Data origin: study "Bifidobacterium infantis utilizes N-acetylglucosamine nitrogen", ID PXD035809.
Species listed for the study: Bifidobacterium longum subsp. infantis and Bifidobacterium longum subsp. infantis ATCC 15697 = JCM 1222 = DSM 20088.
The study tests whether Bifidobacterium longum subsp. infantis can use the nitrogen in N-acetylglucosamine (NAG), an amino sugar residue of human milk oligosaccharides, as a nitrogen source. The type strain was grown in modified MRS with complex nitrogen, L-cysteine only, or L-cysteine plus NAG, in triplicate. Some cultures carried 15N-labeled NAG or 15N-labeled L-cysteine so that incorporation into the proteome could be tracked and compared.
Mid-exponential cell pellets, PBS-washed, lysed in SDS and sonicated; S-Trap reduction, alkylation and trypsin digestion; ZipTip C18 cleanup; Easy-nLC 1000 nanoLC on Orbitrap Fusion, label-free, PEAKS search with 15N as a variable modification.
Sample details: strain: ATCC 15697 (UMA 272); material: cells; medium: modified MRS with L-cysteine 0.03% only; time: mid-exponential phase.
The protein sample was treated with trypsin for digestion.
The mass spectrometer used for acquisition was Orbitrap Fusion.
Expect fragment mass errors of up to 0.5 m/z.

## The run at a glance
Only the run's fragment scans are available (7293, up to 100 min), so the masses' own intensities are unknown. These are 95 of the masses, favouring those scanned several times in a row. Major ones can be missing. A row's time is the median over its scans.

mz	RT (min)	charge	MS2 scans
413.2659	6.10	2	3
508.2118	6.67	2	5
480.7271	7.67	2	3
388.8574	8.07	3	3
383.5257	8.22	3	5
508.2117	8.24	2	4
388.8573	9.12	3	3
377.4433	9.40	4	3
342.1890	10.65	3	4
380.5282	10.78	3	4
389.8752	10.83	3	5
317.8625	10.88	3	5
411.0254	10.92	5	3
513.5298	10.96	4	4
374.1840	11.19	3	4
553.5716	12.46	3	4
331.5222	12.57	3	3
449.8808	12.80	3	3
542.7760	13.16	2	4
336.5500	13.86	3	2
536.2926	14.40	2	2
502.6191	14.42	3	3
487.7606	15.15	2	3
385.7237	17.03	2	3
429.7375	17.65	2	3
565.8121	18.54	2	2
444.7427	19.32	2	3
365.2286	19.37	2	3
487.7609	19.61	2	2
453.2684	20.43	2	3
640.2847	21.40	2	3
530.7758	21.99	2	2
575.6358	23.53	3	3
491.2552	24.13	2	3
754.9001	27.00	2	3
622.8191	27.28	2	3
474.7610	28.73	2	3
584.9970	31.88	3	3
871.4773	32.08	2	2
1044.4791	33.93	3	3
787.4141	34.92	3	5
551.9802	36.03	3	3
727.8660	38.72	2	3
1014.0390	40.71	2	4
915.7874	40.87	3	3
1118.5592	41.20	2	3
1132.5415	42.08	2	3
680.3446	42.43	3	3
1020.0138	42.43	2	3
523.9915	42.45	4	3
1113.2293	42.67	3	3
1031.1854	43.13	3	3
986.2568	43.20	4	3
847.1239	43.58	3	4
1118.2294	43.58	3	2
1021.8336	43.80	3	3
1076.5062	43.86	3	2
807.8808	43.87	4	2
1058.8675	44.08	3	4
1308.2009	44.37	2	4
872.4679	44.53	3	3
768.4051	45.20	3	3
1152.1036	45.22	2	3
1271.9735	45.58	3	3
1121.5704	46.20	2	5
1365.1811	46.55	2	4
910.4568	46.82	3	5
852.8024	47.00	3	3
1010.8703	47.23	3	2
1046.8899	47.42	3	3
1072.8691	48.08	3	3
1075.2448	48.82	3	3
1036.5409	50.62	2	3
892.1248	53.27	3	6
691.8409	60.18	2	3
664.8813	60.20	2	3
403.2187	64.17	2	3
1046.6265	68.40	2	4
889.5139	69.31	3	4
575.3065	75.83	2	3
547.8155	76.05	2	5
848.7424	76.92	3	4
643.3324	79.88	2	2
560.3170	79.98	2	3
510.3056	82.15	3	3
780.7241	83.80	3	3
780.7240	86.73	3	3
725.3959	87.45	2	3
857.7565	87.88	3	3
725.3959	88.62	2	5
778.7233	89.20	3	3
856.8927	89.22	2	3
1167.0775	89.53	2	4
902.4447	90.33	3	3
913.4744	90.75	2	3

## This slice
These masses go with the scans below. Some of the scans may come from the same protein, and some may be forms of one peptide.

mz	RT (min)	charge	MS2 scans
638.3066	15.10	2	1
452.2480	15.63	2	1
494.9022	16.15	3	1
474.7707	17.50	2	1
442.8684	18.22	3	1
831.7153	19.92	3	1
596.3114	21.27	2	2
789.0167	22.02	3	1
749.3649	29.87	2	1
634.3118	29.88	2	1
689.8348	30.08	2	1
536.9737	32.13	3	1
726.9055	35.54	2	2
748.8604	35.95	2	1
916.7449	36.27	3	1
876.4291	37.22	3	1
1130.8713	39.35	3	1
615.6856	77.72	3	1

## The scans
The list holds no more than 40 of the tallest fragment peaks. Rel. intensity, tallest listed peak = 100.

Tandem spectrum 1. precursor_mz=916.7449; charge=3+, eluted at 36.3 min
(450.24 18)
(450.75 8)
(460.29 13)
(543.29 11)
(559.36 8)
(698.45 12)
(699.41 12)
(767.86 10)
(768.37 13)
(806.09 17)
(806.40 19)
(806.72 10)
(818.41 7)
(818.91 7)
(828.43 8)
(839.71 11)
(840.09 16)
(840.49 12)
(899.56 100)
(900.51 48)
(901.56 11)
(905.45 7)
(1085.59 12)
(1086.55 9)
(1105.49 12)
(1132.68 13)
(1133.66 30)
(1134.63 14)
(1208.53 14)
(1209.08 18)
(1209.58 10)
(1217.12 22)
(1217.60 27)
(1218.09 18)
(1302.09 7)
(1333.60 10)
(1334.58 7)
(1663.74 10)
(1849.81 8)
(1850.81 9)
Top hit: DVTPDNWNYDLSENWPNEVGQGAK
Confidence: 90%
Explained peaks:
(450.24 18) y9(2+)
(450.75 8) unassigned
(460.29 13) y5
(543.29 11) y10(2+)
(559.36 8) y6
(698.45 12) unassigned
(699.41 12) y13-H2O(2+)
(767.86 10) unassigned
(768.37 13) unassigned
(806.09 17) unassigned
(806.40 19) unassigned
(806.72 10) unassigned
(818.41 7) unassigned
(818.91 7) unassigned
(828.43 8) b7
(839.71 11) unassigned
(840.09 16) unassigned
(840.49 12) unassigned
(899.56 100) y9
(900.51 48) y9 M+1
(901.56 11) unassigned
(905.45 7) unassigned
(1085.59 12) y10
(1086.55 9) y10 M+1
(1105.49 12) b9
(1132.68 13) unassigned
(1133.66 30) unassigned
(1134.63 14) unassigned
(1208.53 14) y21-NH3(2+) or y21-H2O(2+)
(1209.08 18) unassigned
(1209.58 10) unassigned
(1217.12 22) y21(2+)
(1217.60 27) unassigned
(1218.09 18) unassigned
(1302.09 7) unassigned
(1333.60 10) b11
(1334.58 7) b11 M+1
(1663.74 10) b14
(1849.81 8) b15
(1850.81 9) b15 M+1

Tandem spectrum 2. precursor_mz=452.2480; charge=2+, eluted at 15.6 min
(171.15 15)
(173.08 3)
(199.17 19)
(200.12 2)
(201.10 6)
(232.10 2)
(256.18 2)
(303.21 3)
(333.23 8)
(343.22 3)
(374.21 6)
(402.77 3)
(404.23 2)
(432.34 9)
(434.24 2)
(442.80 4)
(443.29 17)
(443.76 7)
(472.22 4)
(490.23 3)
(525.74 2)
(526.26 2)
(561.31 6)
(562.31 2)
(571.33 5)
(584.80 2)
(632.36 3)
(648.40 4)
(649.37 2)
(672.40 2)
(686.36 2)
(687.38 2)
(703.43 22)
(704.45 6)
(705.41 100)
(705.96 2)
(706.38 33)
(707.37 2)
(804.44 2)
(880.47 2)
Top hit: VVGSEVTGR
Confidence: 99%
Explained peaks:
(171.15 15) a2
(173.08 3) unassigned
(199.17 19) b2
(200.12 2) unassigned
(201.10 6) unassigned
(232.10 2) y2
(256.18 2) b3
(303.21 3) unassigned
(333.23 8) y3
(343.22 3) b4
(374.21 6) unassigned
(402.77 3) y8(2+)
(404.23 2) unassigned
(432.34 9) y4
(434.24 2) unassigned
(442.80 4) unassigned
(443.29 17) p-H2O(2+)
(443.76 7) unassigned
(472.22 4) b5
(490.23 3) unassigned
(525.74 2) unassigned
(526.26 2) unassigned
(561.31 6) y5
(562.31 2) y5 M+1
(571.33 5) b6
(584.80 2) unassigned
(632.36 3) unassigned
(648.40 4) y6
(649.37 2) y6 M+1
(672.40 2) b7
(686.36 2) unassigned
(687.38 2) y7-H2O
(703.43 22) unassigned
(704.45 6) unassigned
(705.41 100) y7
(705.96 2) unassigned
(706.38 33) unassigned
(707.37 2) unassigned
(804.44 2) y8
(880.47 2) unassigned

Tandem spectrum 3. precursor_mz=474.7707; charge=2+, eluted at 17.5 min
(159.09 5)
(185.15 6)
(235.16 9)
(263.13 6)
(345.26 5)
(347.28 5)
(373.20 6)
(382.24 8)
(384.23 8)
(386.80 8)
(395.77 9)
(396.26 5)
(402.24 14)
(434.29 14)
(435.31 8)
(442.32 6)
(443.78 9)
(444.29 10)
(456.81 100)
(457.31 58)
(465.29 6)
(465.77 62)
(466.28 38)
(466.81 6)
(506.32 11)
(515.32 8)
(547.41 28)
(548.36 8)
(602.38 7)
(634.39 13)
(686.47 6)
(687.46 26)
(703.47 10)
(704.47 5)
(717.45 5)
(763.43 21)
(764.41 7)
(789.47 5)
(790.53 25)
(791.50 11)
Top hit: GTSGVISTVK
Confidence: 99%
Explained peaks:
(159.09 5) b2
(185.15 6) unassigned
(235.16 9) unassigned
(263.13 6) unassigned
(345.26 5) unassigned
(347.28 5) y3
(373.20 6) unassigned
(382.24 8) unassigned
(384.23 8) b5-H2O
(386.80 8) y8-H2O(2+)
(395.77 9) y8(2+)
(396.26 5) unassigned
(402.24 14) b5
(434.29 14) y4
(435.31 8) unassigned
(442.32 6) unassigned
(443.78 9) unassigned
(444.29 10) unassigned
(456.81 100) unassigned
(457.31 58) unassigned
(465.29 6) unassigned
(465.77 62) p-H2O(2+)
(466.28 38) unassigned
(466.81 6) unassigned
(506.32 11) unassigned
(515.32 8) b6
(547.41 28) y5
(548.36 8) y5 M+1
(602.38 7) b7
(634.39 13) unassigned
(686.47 6) y7-NH3
(687.46 26) unassigned
(703.47 10) y7
(704.47 5) y7 M+1
(717.45 5) unassigned
(763.43 21) unassigned
(764.41 7) unassigned
(789.47 5) unassigned
(790.53 25) y8
(791.50 11) y8 M+1

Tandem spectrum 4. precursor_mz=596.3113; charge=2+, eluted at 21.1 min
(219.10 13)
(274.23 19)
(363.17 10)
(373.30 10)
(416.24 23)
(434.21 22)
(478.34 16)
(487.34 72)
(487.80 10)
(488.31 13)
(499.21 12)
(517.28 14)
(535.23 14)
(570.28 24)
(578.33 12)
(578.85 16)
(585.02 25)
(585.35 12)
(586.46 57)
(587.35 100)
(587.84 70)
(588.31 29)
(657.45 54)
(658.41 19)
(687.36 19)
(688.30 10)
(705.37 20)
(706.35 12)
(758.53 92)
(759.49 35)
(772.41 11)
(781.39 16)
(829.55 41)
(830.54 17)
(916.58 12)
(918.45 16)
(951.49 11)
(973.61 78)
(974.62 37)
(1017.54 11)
Top hit: SMGSATAVNVVR
Confidence: 99%
Explained peaks:
(219.10 13) b2
(274.23 19) y2
(363.17 10) b4
(373.30 10) y3
(416.24 23) b5-H2O
(434.21 22) b5
(478.34 16) unassigned
(487.34 72) y4
(487.80 10) unassigned
(488.31 13) unassigned
(499.21 12) unassigned
(517.28 14) b6-H2O
(535.23 14) b6
(570.28 24) unassigned
(578.33 12) a7
(578.85 16) unassigned
(585.02 25) unassigned
(585.35 12) unassigned
(586.46 57) y5
(587.35 100) p-H2O(2+)
(587.84 70) unassigned
(588.31 29) unassigned
(657.45 54) y6
(658.41 19) y6 M+1
(687.36 19) b8-H2O
(688.30 10) b8-H2O M+1
(705.37 20) b8
(706.35 12) b8 M+1
(758.53 92) y7
(759.49 35) y7 M+1
(772.41 11) unassigned
(781.39 16) unassigned
(829.55 41) y8
(830.54 17) y8 M+1
(916.58 12) y9
(918.45 16) b10
(951.49 11) unassigned
(973.61 78) y10
(974.62 37) y10 M+1
(1017.54 11) b11

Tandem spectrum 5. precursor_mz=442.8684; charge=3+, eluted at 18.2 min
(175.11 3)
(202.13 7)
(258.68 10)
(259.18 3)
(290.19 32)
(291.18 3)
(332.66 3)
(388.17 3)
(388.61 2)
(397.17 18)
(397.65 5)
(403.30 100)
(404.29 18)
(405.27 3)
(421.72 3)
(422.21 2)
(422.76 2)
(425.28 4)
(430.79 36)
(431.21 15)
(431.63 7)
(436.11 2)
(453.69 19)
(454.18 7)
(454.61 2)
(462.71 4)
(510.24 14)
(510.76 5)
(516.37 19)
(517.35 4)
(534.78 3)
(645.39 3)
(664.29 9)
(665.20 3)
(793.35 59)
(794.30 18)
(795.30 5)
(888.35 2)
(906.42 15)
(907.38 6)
Top hit: EENHGDELLDR
Confidence: 99%
Explained peaks:
(175.11 3) y1
(202.13 7) y3(2+)
(258.68 10) y4(2+)
(259.18 3) b2
(290.19 32) y2
(291.18 3) unassigned
(332.66 3) b6-H2O(2+)
(388.17 3) unassigned
(388.61 2) unassigned
(397.17 18) b7-H2O(2+)
(397.65 5) unassigned
(403.30 100) y3
(404.29 18) y3 M+1
(405.27 3) unassigned
(421.72 3) unassigned
(422.21 2) unassigned
(422.76 2) unassigned
(425.28 4) unassigned
(430.79 36) unassigned
(431.21 15) unassigned
(431.63 7) unassigned
(436.11 2) unassigned
(453.69 19) b8-H2O(2+)
(454.18 7) unassigned
(454.61 2) unassigned
(462.71 4) b8(2+)
(510.24 14) b4
(510.76 5) unassigned
(516.37 19) y4
(517.35 4) y4 M+1
(534.78 3) y9(2+)
(645.39 3) y5
(664.29 9) b6-H2O
(665.20 3) b6-H2O M+1
(793.35 59) b7-H2O
(794.30 18) b7-H2O M+1
(795.30 5) unassigned
(888.35 2) unassigned
(906.42 15) b8-H2O
(907.38 6) unassigned

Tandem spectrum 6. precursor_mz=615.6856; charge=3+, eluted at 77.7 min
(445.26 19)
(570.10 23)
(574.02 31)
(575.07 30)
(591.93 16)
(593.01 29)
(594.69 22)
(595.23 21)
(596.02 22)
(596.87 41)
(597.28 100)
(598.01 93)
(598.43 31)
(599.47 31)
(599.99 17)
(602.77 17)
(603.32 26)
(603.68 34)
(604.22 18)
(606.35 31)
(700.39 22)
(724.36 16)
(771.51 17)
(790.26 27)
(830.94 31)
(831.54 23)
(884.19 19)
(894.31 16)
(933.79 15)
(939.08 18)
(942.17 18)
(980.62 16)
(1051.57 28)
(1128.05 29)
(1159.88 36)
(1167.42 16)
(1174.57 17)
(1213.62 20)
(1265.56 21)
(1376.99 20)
Top hit: no peptide assigned

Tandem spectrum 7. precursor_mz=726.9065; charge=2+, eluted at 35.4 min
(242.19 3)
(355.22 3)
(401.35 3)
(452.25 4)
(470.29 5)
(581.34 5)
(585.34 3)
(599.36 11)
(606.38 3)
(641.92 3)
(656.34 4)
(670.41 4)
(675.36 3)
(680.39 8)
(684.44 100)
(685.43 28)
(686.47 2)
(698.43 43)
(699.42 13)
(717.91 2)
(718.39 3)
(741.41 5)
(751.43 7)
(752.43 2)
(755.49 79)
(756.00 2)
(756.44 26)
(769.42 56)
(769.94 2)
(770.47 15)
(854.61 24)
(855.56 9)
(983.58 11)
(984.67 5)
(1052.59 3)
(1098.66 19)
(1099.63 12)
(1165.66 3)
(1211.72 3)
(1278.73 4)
Top hit: GLALDEVAPDALLR
Confidence: 99%
Explained peaks:
(242.19 3) b3
(355.22 3) b4
(401.35 3) y3
(452.25 4) b5-H2O
(470.29 5) b5
(581.34 5) b6-H2O
(585.34 3) unassigned
(599.36 11) b6
(606.38 3) y11(2+)
(641.92 3) y12(2+)
(656.34 4) unassigned
(670.41 4) a7
(675.36 3) unassigned
(680.39 8) b7-H2O
(684.44 100) y6
(685.43 28) y6 M+1
(686.47 2) unassigned
(698.43 43) b7
(699.42 13) b7 M+1
(717.91 2) p-H2O(2+)
(718.39 3) unassigned
(741.41 5) a8
(751.43 7) b8-H2O
(752.43 2) unassigned
(755.49 79) y7
(756.00 2) unassigned
(756.44 26) unassigned
(769.42 56) b8
(769.94 2) unassigned
(770.47 15) unassigned
(854.61 24) y8
(855.56 9) y8 M+1
(983.58 11) y9
(984.67 5) y9 M+1
(1052.59 3) b11
(1098.66 19) y10
(1099.63 12) y10 M+1
(1165.66 3) b12
(1211.72 3) y11
(1278.73 4) b13

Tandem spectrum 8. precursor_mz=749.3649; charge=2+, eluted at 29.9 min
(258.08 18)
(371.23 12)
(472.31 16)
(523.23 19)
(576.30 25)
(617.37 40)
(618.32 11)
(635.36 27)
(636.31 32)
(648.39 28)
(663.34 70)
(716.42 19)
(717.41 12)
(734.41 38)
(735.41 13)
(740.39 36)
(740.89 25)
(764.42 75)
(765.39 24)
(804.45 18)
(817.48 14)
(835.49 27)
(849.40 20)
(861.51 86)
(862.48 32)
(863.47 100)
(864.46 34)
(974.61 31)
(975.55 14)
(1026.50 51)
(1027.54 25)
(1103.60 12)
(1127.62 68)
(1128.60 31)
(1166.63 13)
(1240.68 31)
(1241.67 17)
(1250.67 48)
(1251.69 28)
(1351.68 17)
Top hit: AWLTYVTSDEGQK
Confidence: 99%
Explained peaks:
(258.08 18) b2
(371.23 12) b3
(472.31 16) b4
(523.23 19) unassigned
(576.30 25) y5
(617.37 40) b5-H2O
(618.32 11) b5-H2O M+1
(635.36 27) b5
(636.31 32) unassigned
(648.39 28) unassigned
(663.34 70) y6
(716.42 19) b6-H2O
(717.41 12) unassigned
(734.41 38) b6
(735.41 13) b6 M+1
(740.39 36) p-H2O(2+)
(740.89 25) unassigned
(764.42 75) y7
(765.39 24) y7 M+1
(804.45 18) unassigned
(817.48 14) b7-H2O
(835.49 27) b7
(849.40 20) unassigned
(861.51 86) unassigned
(862.48 32) unassigned
(863.47 100) y8
(864.46 34) y8 M+1
(974.61 31) unassigned
(975.55 14) unassigned
(1026.50 51) y9
(1027.54 25) y9 M+1
(1103.60 12) unassigned
(1127.62 68) y10
(1128.60 31) y10 M+1
(1166.63 13) b10
(1240.68 31) y11
(1241.67 17) y11 M+1
(1250.67 48) unassigned
(1251.69 28) unassigned
(1351.68 17) b12

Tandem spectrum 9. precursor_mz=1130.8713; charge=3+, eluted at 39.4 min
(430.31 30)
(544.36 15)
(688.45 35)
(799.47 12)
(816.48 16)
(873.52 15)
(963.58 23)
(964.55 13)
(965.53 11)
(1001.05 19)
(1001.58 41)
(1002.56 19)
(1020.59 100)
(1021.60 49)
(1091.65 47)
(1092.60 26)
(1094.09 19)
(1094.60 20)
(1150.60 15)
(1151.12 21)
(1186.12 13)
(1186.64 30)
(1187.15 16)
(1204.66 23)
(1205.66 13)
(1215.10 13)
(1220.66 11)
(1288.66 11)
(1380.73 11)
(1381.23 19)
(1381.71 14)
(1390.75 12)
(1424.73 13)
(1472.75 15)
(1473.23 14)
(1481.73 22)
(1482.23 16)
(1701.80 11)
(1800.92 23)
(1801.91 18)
Top hit: AAPVSGDFQGAGASSQQAAVEAWIAGFQGSNPDAK
Confidence: 90%
Explained peaks:
(430.31 30) y4
(544.36 15) y5
(688.45 35) y7
(799.47 12) y8-NH3
(816.48 16) y8
(873.52 15) b9
(963.58 23) y9
(964.55 13) y9 M+1
(965.53 11) unassigned
(1001.05 19) b22(2+)
(1001.58 41) b11
(1002.56 19) unassigned
(1020.59 100) y10
(1021.60 49) y10 M+1
(1091.65 47) y11
(1092.60 26) y11 M+1
(1094.09 19) b23(2+)
(1094.60 20) unassigned
(1150.60 15) b24(2+)
(1151.12 21) unassigned
(1186.12 13) b25(2+)
(1186.64 30) unassigned
(1187.15 16) unassigned
(1204.66 23) y12
(1205.66 13) y12 M+1
(1215.10 13) unassigned
(1220.66 11) unassigned
(1288.66 11) unassigned
(1380.73 11) b29(2+)
(1381.23 19) unassigned
(1381.71 14) unassigned
(1390.75 12) y13
(1424.73 13) unassigned
(1472.75 15) unassigned
(1473.23 14) unassigned
(1481.73 22) unassigned
(1482.23 16) unassigned
(1701.80 11) b19
(1800.92 23) b20
(1801.91 18) b20 M+1

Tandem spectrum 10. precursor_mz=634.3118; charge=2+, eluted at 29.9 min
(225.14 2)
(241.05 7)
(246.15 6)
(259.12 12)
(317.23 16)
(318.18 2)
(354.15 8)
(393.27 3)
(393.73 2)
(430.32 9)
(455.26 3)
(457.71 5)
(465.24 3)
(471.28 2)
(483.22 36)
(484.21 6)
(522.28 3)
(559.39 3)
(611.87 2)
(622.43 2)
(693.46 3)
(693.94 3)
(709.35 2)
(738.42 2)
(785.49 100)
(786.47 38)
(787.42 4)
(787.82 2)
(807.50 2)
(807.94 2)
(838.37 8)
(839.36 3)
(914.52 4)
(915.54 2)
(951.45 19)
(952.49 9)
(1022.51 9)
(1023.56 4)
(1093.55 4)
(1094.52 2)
Top hit: [Gln->pyro-Glu]-QLEEPEEIAAR
Confidence: 99%
Explained peaks:
(225.14 2) b2
(241.05 7) unassigned
(246.15 6) y2
(259.12 12) unassigned
(317.23 16) y3
(318.18 2) unassigned
(354.15 8) b3
(393.27 3) y7(2+)
(393.73 2) unassigned
(430.32 9) y4
(455.26 3) a4
(457.71 5) y8(2+)
(465.24 3) b4-H2O
(471.28 2) unassigned
(483.22 36) b4
(484.21 6) b4 M+1
(522.28 3) y9(2+)
(559.39 3) y5
(611.87 2) unassigned
(622.43 2) unassigned
(693.46 3) unassigned
(693.94 3) unassigned
(709.35 2) b6
(738.42 2) unassigned
(785.49 100) y7
(786.47 38) y7 M+1
(787.42 4) unassigned
(787.82 2) unassigned
(807.50 2) unassigned
(807.94 2) unassigned
(838.37 8) b7
(839.36 3) b7 M+1
(914.52 4) y8
(915.54 2) y8 M+1
(951.45 19) b8
(952.49 9) b8 M+1
(1022.51 9) b9
(1023.56 4) b9 M+1
(1093.55 4) b10
(1094.52 2) b10 M+1

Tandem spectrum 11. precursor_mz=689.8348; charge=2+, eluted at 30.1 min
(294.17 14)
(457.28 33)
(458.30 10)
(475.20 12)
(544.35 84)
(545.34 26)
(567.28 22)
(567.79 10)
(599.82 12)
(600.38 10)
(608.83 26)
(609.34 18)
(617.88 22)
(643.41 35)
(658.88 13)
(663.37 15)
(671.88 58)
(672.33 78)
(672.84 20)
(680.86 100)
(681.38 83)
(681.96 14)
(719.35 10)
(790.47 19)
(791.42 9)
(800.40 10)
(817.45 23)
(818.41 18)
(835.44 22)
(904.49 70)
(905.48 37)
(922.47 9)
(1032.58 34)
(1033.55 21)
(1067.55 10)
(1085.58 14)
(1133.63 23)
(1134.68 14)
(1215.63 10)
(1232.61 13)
Top hit: SGTTQNFVSYFK
Confidence: 99%
Explained peaks:
(294.17 14) y2
(457.28 33) y3
(458.30 10) unassigned
(475.20 12) b5
(544.35 84) y4
(545.34 26) y4 M+1
(567.28 22) y9(2+)
(567.79 10) unassigned
(599.82 12) unassigned
(600.38 10) unassigned
(608.83 26) y10-H2O(2+)
(609.34 18) unassigned
(617.88 22) y10(2+)
(643.41 35) y5
(658.88 13) unassigned
(663.37 15) unassigned
(671.88 58) unassigned
(672.33 78) unassigned
(672.84 20) unassigned
(680.86 100) p-H2O(2+)
(681.38 83) unassigned
(681.96 14) unassigned
(719.35 10) b7-NH3
(790.47 19) y6
(791.42 9) y6 M+1
(800.40 10) unassigned
(817.45 23) b8-H2O
(818.41 18) unassigned
(835.44 22) b8
(904.49 70) y7
(905.48 37) y7 M+1
(922.47 9) b9
(1032.58 34) y8
(1033.55 21) y8 M+1
(1067.55 10) b10-H2O
(1085.58 14) b10
(1133.63 23) y9
(1134.68 14) y9 M+1
(1215.63 10) b11-NH3
(1232.61 13) b11

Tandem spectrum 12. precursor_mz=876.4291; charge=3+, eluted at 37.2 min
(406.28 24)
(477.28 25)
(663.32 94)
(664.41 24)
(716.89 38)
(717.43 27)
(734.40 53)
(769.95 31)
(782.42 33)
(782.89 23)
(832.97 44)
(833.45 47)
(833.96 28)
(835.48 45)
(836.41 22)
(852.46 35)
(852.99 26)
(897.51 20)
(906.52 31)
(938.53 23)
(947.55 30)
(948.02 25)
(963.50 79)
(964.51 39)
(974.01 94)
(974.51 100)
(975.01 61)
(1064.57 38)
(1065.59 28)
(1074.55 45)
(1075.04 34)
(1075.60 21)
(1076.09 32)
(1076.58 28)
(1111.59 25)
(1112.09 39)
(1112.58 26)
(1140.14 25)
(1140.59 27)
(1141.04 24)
Top hit: IAYNPSGSGAGVQTFLTGATAWAGSDK
Confidence: 90%
Explained peaks:
(406.28 24) y4
(477.28 25) y5
(663.32 94) y6
(664.41 24) y6 M+1
(716.89 38) b15-H2O(2+)
(717.43 27) unassigned
(734.40 53) y7
(769.95 31) unassigned
(782.42 33) b16(2+)
(782.89 23) unassigned
(832.97 44) b17(2+)
(833.45 47) unassigned
(833.96 28) unassigned
(835.48 45) y8
(836.41 22) y8 M+1
(852.46 35) b18-H2O(2+)
(852.99 26) unassigned
(897.51 20) unassigned
(906.52 31) y9
(938.53 23) b20-H2O(2+)
(947.55 30) b20(2+)
(948.02 25) unassigned
(963.50 79) y10
(964.51 39) y10 M+1
(974.01 94) b21-H2O(2+)
(974.51 100) unassigned
(975.01 61) unassigned
(1064.57 38) y11
(1065.59 28) y11 M+1
(1074.55 45) b12
(1075.04 34) unassigned
(1075.60 21) unassigned
(1076.09 32) unassigned
(1076.58 28) unassigned
(1111.59 25) b23(2+)
(1112.09 39) unassigned
(1112.58 26) unassigned
(1140.14 25) b24(2+)
(1140.59 27) unassigned
(1141.04 24) unassigned

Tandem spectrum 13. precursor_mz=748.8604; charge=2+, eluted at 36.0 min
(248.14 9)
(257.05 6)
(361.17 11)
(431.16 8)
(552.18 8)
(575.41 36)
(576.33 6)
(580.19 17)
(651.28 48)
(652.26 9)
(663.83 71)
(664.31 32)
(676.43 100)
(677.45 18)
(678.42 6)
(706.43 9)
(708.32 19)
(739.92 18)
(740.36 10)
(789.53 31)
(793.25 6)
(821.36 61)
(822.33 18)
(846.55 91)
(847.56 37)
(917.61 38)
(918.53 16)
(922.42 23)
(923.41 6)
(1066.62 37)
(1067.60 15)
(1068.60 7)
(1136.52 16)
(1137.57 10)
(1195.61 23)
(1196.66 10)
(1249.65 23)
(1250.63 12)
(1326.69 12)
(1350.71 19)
Top hit: AVMEC[+45.9877]AGITDVLTK
Confidence: 90%
Explained peaks:
(248.14 9) y2
(257.05 6) unassigned
(361.17 11) y3
(431.16 8) b4
(552.18 8) a5
(575.41 36) y5
(576.33 6) y5 M+1
(580.19 17) b5
(651.28 48) b6
(652.26 9) b6 M+1
(663.83 71) y12(2+)
(664.31 32) unassigned
(676.43 100) y6
(677.45 18) y6 M+1
(678.42 6) unassigned
(706.43 9) unassigned
(708.32 19) b7
(739.92 18) p-H2O(2+)
(740.36 10) unassigned
(789.53 31) y7
(793.25 6) a8
(821.36 61) b8
(822.33 18) b8 M+1
(846.55 91) y8
(847.56 37) y8 M+1
(917.61 38) y9
(918.53 16) y9 M+1
(922.42 23) b9
(923.41 6) b9 M+1
(1066.62 37) y10
(1067.60 15) y10 M+1
(1068.60 7) unassigned
(1136.52 16) b11
(1137.57 10) b11 M+1
(1195.61 23) y11
(1196.66 10) y11 M+1
(1249.65 23) b12
(1250.63 12) b12 M+1
(1326.69 12) y12
(1350.71 19) b13

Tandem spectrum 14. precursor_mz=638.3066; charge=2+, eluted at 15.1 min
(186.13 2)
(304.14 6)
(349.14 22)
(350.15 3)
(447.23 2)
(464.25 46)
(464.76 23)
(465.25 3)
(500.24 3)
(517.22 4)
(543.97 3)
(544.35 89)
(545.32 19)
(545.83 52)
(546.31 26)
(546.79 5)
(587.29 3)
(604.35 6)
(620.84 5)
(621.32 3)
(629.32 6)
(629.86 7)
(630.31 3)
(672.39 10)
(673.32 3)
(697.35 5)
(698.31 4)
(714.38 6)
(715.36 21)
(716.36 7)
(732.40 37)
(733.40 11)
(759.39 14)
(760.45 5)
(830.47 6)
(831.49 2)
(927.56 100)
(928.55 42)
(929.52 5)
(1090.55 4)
Top hit: ANYPASQPGSQR
Confidence: 99%
Explained peaks:
(186.13 2) b2
(304.14 6) unassigned
(349.14 22) b3
(350.15 3) b3 M+1
(447.23 2) y4
(464.25 46) y9(2+)
(464.76 23) unassigned
(465.25 3) unassigned
(500.24 3) b5-NH3
(517.22 4) b5
(543.97 3) unassigned
(544.35 89) y5
(545.32 19) y5 M+1
(545.83 52) y10(2+)
(546.31 26) unassigned
(546.79 5) unassigned
(587.29 3) b6-NH3
(604.35 6) b6
(620.84 5) unassigned
(621.32 3) unassigned
(629.32 6) p-H2O(2+)
(629.86 7) unassigned
(630.31 3) unassigned
(672.39 10) y6
(673.32 3) y6 M+1
(697.35 5) unassigned
(698.31 4) unassigned
(714.38 6) b7-H2O
(715.36 21) b7-NH3
(716.36 7) b7-NH3 M+1
(732.40 37) b7
(733.40 11) b7 M+1
(759.39 14) y7
(760.45 5) y7 M+1
(830.47 6) y8
(831.49 2) y8 M+1
(927.56 100) y9
(928.55 42) y9 M+1
(929.52 5) unassigned
(1090.55 4) y10

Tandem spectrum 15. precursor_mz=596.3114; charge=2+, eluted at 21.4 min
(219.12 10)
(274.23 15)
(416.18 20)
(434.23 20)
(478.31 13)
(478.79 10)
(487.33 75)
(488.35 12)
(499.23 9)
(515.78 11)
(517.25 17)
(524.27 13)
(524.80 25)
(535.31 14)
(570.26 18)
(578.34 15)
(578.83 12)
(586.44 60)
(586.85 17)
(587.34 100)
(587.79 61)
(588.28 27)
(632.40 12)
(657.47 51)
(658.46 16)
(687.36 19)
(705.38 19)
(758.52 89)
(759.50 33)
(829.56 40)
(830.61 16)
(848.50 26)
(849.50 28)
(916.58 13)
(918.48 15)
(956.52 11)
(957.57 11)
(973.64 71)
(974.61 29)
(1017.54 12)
Same precursor as scan 4 and at about the same time. Recurring here: scan 4's y2, y4, y5, y6, y7, y8, y9 and y10.
Top hit: SMGSATAVNVVR
Confidence: 99%
Explained peaks:
(219.12 10) b2
(274.23 15) y2
(416.18 20) b5-H2O
(434.23 20) b5
(478.31 13) unassigned
(478.79 10) unassigned
(487.33 75) y4
(488.35 12) y4 M+1
(499.23 9) unassigned
(515.78 11) unassigned
(517.25 17) b6-H2O
(524.27 13) unassigned
(524.80 25) unassigned
(535.31 14) b6
(570.26 18) unassigned
(578.34 15) a7
(578.83 12) unassigned
(586.44 60) y5
(586.85 17) unassigned
(587.34 100) p-H2O(2+)
(587.79 61) unassigned
(588.28 27) unassigned
(632.40 12) unassigned
(657.47 51) y6
(658.46 16) y6 M+1
(687.36 19) b8-H2O
(705.38 19) b8
(758.52 89) y7
(759.50 33) y7 M+1
(829.56 40) y8
(830.61 16) y8 M+1
(848.50 26) unassigned
(849.50 28) unassigned
(916.58 13) y9
(918.48 15) b10
(956.52 11) unassigned
(957.57 11) unassigned
(973.64 71) y10
(974.61 29) y10 M+1
(1017.54 12) b11

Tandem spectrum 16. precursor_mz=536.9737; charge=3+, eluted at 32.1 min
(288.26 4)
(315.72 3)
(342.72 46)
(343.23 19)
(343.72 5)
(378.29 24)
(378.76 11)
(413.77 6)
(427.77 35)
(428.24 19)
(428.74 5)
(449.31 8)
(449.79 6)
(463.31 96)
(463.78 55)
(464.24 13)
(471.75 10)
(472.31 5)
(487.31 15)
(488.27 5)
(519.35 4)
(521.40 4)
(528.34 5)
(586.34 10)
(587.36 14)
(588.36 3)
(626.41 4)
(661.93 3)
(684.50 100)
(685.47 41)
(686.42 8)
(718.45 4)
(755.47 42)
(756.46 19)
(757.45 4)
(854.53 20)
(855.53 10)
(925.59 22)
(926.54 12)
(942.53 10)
Against scan 7, the neutral mass is about 156.10 Da heavier. Shared peaks include scan 7's y6. Shifted by that mass: scan 7's b5 to 626.41 (b6 here), b8 to 925.59 (b9 here).
Top hit: RGLALDEVAPDALLR
Confidence: 99%
Explained peaks:
(288.26 4) y2
(315.72 3) unassigned
(342.72 46) y6(2+)
(343.23 19) unassigned
(343.72 5) unassigned
(378.29 24) y7(2+) or b7(2+)
(378.76 11) unassigned
(413.77 6) unassigned
(427.77 35) y8(2+) or b8(2+)
(428.24 19) unassigned
(428.74 5) unassigned
(449.31 8) unassigned
(449.79 6) unassigned
(463.31 96) b9(2+)
(463.78 55) unassigned
(464.24 13) unassigned
(471.75 10) unassigned
(472.31 5) y4
(487.31 15) unassigned
(488.27 5) unassigned
(519.35 4) unassigned
(521.40 4) unassigned
(528.34 5) unassigned
(586.34 10) unassigned
(587.36 14) y5
(588.36 3) y5 M+1
(626.41 4) b6
(661.93 3) unassigned
(684.50 100) y6
(685.47 41) y6 M+1
(686.42 8) unassigned
(718.45 4) unassigned
(755.47 42) y7 or b7
(756.46 19) unassigned
(757.45 4) unassigned
(854.53 20) y8 or b8
(855.53 10) unassigned
(925.59 22) b9
(926.54 12) b9 M+1
(942.53 10) unassigned

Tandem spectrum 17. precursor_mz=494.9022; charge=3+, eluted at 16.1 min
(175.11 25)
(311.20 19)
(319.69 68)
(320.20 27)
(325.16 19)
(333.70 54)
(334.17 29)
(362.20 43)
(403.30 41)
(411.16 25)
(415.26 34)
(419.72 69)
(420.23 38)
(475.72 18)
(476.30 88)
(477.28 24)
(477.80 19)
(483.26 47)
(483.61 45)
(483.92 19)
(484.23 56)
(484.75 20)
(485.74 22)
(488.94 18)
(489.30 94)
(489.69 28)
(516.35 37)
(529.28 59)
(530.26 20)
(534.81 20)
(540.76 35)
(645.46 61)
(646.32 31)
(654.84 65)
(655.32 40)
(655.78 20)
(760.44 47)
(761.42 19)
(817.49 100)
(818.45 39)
Relative to scan 5, the neutral mass is about 156.10 Da heavier. Recurring here: scan 5's y1, y3, y4, y5 and y9(2+). Moved by the same mass, divided by the ion's charge: scan 5's b2 to 415.26 (b3 here), b8(2+) to 540.76 (b9(2+) here).
Top hit: REENHGDELLDR
Confidence: 99%
Explained peaks:
(175.11 25) y1
(311.20 19) unassigned
(319.69 68) unassigned
(320.20 27) unassigned
(325.16 19) unassigned
(333.70 54) b5(2+)
(334.17 29) unassigned
(362.20 43) b6(2+)
(403.30 41) y3
(411.16 25) unassigned
(415.26 34) b3
(419.72 69) b7(2+)
(420.23 38) unassigned
(475.72 18) unassigned
(476.30 88) unassigned
(477.28 24) unassigned
(477.80 19) y8(2+)
(483.26 47) unassigned
(483.61 45) unassigned
(483.92 19) unassigned
(484.23 56) b8(2+)
(484.75 20) unassigned
(485.74 22) unassigned
(488.94 18) unassigned
(489.30 94) p-H2O(3+)
(489.69 28) unassigned
(516.35 37) y4
(529.28 59) b4
(530.26 20) b4 M+1
(534.81 20) y9(2+)
(540.76 35) b9(2+)
(645.46 61) y5
(646.32 31) y5 M+1
(654.84 65) b11(2+)
(655.32 40) unassigned
(655.78 20) unassigned
(760.44 47) y6
(761.42 19) y6 M+1
(817.49 100) y7
(818.45 39) y7 M+1

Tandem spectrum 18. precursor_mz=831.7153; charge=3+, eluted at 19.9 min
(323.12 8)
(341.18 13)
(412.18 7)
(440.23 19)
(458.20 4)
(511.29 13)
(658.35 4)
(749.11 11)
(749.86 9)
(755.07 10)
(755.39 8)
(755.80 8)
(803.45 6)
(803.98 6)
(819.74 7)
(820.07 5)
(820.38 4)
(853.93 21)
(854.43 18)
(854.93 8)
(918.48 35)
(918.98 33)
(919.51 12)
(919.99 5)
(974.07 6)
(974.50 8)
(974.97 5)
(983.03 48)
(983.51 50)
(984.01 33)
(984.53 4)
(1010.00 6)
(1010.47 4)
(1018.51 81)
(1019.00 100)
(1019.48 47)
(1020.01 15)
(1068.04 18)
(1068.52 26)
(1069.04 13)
Top hit: ETQVAEETQNTVATESNNEDRK
Confidence: 90%
Explained peaks:
(323.12 8) unassigned
(341.18 13) b3-H2O
(412.18 7) unassigned
(440.23 19) b4-H2O
(458.20 4) b4
(511.29 13) b5-H2O
(658.35 4) b6
(749.11 11) unassigned
(749.86 9) unassigned
(755.07 10) y20(3+)
(755.39 8) unassigned
(755.80 8) unassigned
(803.45 6) y14(2+)
(803.98 6) unassigned
(819.74 7) unassigned
(820.07 5) unassigned
(820.38 4) unassigned
(853.93 21) y15(2+)
(854.43 18) unassigned
(854.93 8) unassigned
(918.48 35) y16(2+)
(918.98 33) unassigned
(919.51 12) unassigned
(919.99 5) unassigned
(974.07 6) unassigned
(974.50 8) unassigned
(974.97 5) unassigned
(983.03 48) y17(2+)
(983.51 50) unassigned
(984.01 33) unassigned
(984.53 4) unassigned
(1010.00 6) unassigned
(1010.47 4) unassigned
(1018.51 81) y18(2+)
(1019.00 100) unassigned
(1019.48 47) unassigned
(1020.01 15) unassigned
(1068.04 18) y19(2+)
(1068.52 26) unassigned
(1069.04 13) unassigned

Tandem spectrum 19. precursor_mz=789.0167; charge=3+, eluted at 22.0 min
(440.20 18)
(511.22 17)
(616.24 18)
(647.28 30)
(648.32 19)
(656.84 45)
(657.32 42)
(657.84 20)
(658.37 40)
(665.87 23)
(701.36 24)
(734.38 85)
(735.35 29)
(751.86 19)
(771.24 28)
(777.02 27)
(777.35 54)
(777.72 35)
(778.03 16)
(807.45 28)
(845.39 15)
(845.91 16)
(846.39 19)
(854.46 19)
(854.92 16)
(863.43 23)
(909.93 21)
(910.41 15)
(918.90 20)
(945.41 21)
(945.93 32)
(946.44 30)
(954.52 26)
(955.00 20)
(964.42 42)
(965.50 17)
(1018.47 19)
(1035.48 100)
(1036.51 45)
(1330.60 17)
Against scan 18, the neutral mass is about 128.10 Da lighter. Shifted by that mass, divided by the ion's charge: scan 18's y16(2+) to 854.46 (y15(2+) here), y17(2+) to 918.90 (y16(2+) here), y18(2+) to 954.52 (y17(2+) here).
Top hit: ETQVAEETQNTVATESNNEDR
Confidence: 90%
Explained peaks:
(440.20 18) b4-H2O
(511.22 17) b5-H2O
(616.24 18) b11(2+)
(647.28 30) y5
(648.32 19) unassigned
(656.84 45) b12-H2O(2+)
(657.32 42) unassigned
(657.84 20) unassigned
(658.37 40) unassigned
(665.87 23) b12(2+)
(701.36 24) b13(2+)
(734.38 85) y6
(735.35 29) y6 M+1
(751.86 19) b14(2+)
(771.24 28) unassigned
(777.02 27) unassigned
(777.35 54) unassigned
(777.72 35) unassigned
(778.03 16) unassigned
(807.45 28) b15-H2O(2+)
(845.39 15) y7-H2O or y15-H2O(2+)
(845.91 16) unassigned
(846.39 19) y7-NH3
(854.46 19) y15(2+)
(854.92 16) unassigned
(863.43 23) y7
(909.93 21) y16-H2O(2+)
(910.41 15) unassigned
(918.90 20) y16(2+)
(945.41 21) y17-H2O(2+)
(945.93 32) unassigned
(946.44 30) y8-H2O
(954.52 26) y17(2+)
(955.00 20) unassigned
(964.42 42) y8
(965.50 17) y8 M+1
(1018.47 19) y9-NH3
(1035.48 100) y9
(1036.51 45) y9 M+1
(1330.60 17) b12

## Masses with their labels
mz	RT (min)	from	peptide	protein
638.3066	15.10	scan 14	ANYPASQPGSQR	Acetolactate synthase small subunit (B7GN13)
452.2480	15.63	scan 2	VVGSEVTGR	Acetolactate synthase small subunit (B7GN13)
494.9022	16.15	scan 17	REENHGDELLDR	rpsE
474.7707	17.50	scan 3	GTSGVISTVK	Phosphate-binding protein (B7GMY1)
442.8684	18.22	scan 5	EENHGDELLDR	rpsE
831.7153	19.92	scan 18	ETQVAEETQNTVATESNNEDRK	rpsE
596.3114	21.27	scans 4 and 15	SMGSATAVNVVR	rpsE
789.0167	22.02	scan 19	ETQVAEETQNTVATESNNEDR	rpsE
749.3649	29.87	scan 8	AWLTYVTSDEGQK	Phosphate-binding protein (B7GMY1)
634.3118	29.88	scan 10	[Gln->pyro-Glu]-QLEEPEEIAAR	rpsE
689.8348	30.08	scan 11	SGTTQNFVSYFK	Phosphate-binding protein (B7GMY1)
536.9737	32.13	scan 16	RGLALDEVAPDALLR	rpsE
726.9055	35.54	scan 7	GLALDEVAPDALLR	rpsE
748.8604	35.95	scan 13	AVMEC[+45.9877]AGITDVLTK	rpsE
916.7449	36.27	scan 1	DVTPDNWNYDLSENWPNEVGQGAK	Phosphate-binding protein (B7GMY1)
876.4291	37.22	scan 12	IAYNPSGSGAGVQTFLTGATAWAGSDK	Phosphate-binding protein (B7GMY1)
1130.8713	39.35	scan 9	AAPVSGDFQGAGASSQQAAVEAWIAGFQGSNPDAK	Phosphate-binding protein (B7GMY1)
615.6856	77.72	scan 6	unknown	-

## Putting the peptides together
- Scans 1, 3, 8, 9, 11 and 12: 6 peptides of Phosphate-binding protein (Blon_0363, B7GMY1). These scans cover residues 45-106, 197-242 and 336-348 of its 377 residues.
- Scans 2 and 14: 2 peptides of Acetolactate synthase small subunit (Blon_0398, B7GN13). These scans cover residues 2-13 and 176-184 of its 184 residues.
- Scans 4, 5, 7, 10, 13, 15, 16, 17, 18 and 19: 9 peptides of Small ribosomal subunit protein uS5 (rpsE, B7GNC3). These scans cover residues 8-29, 47-58, 157-182 and 190-215 of its 243 residues.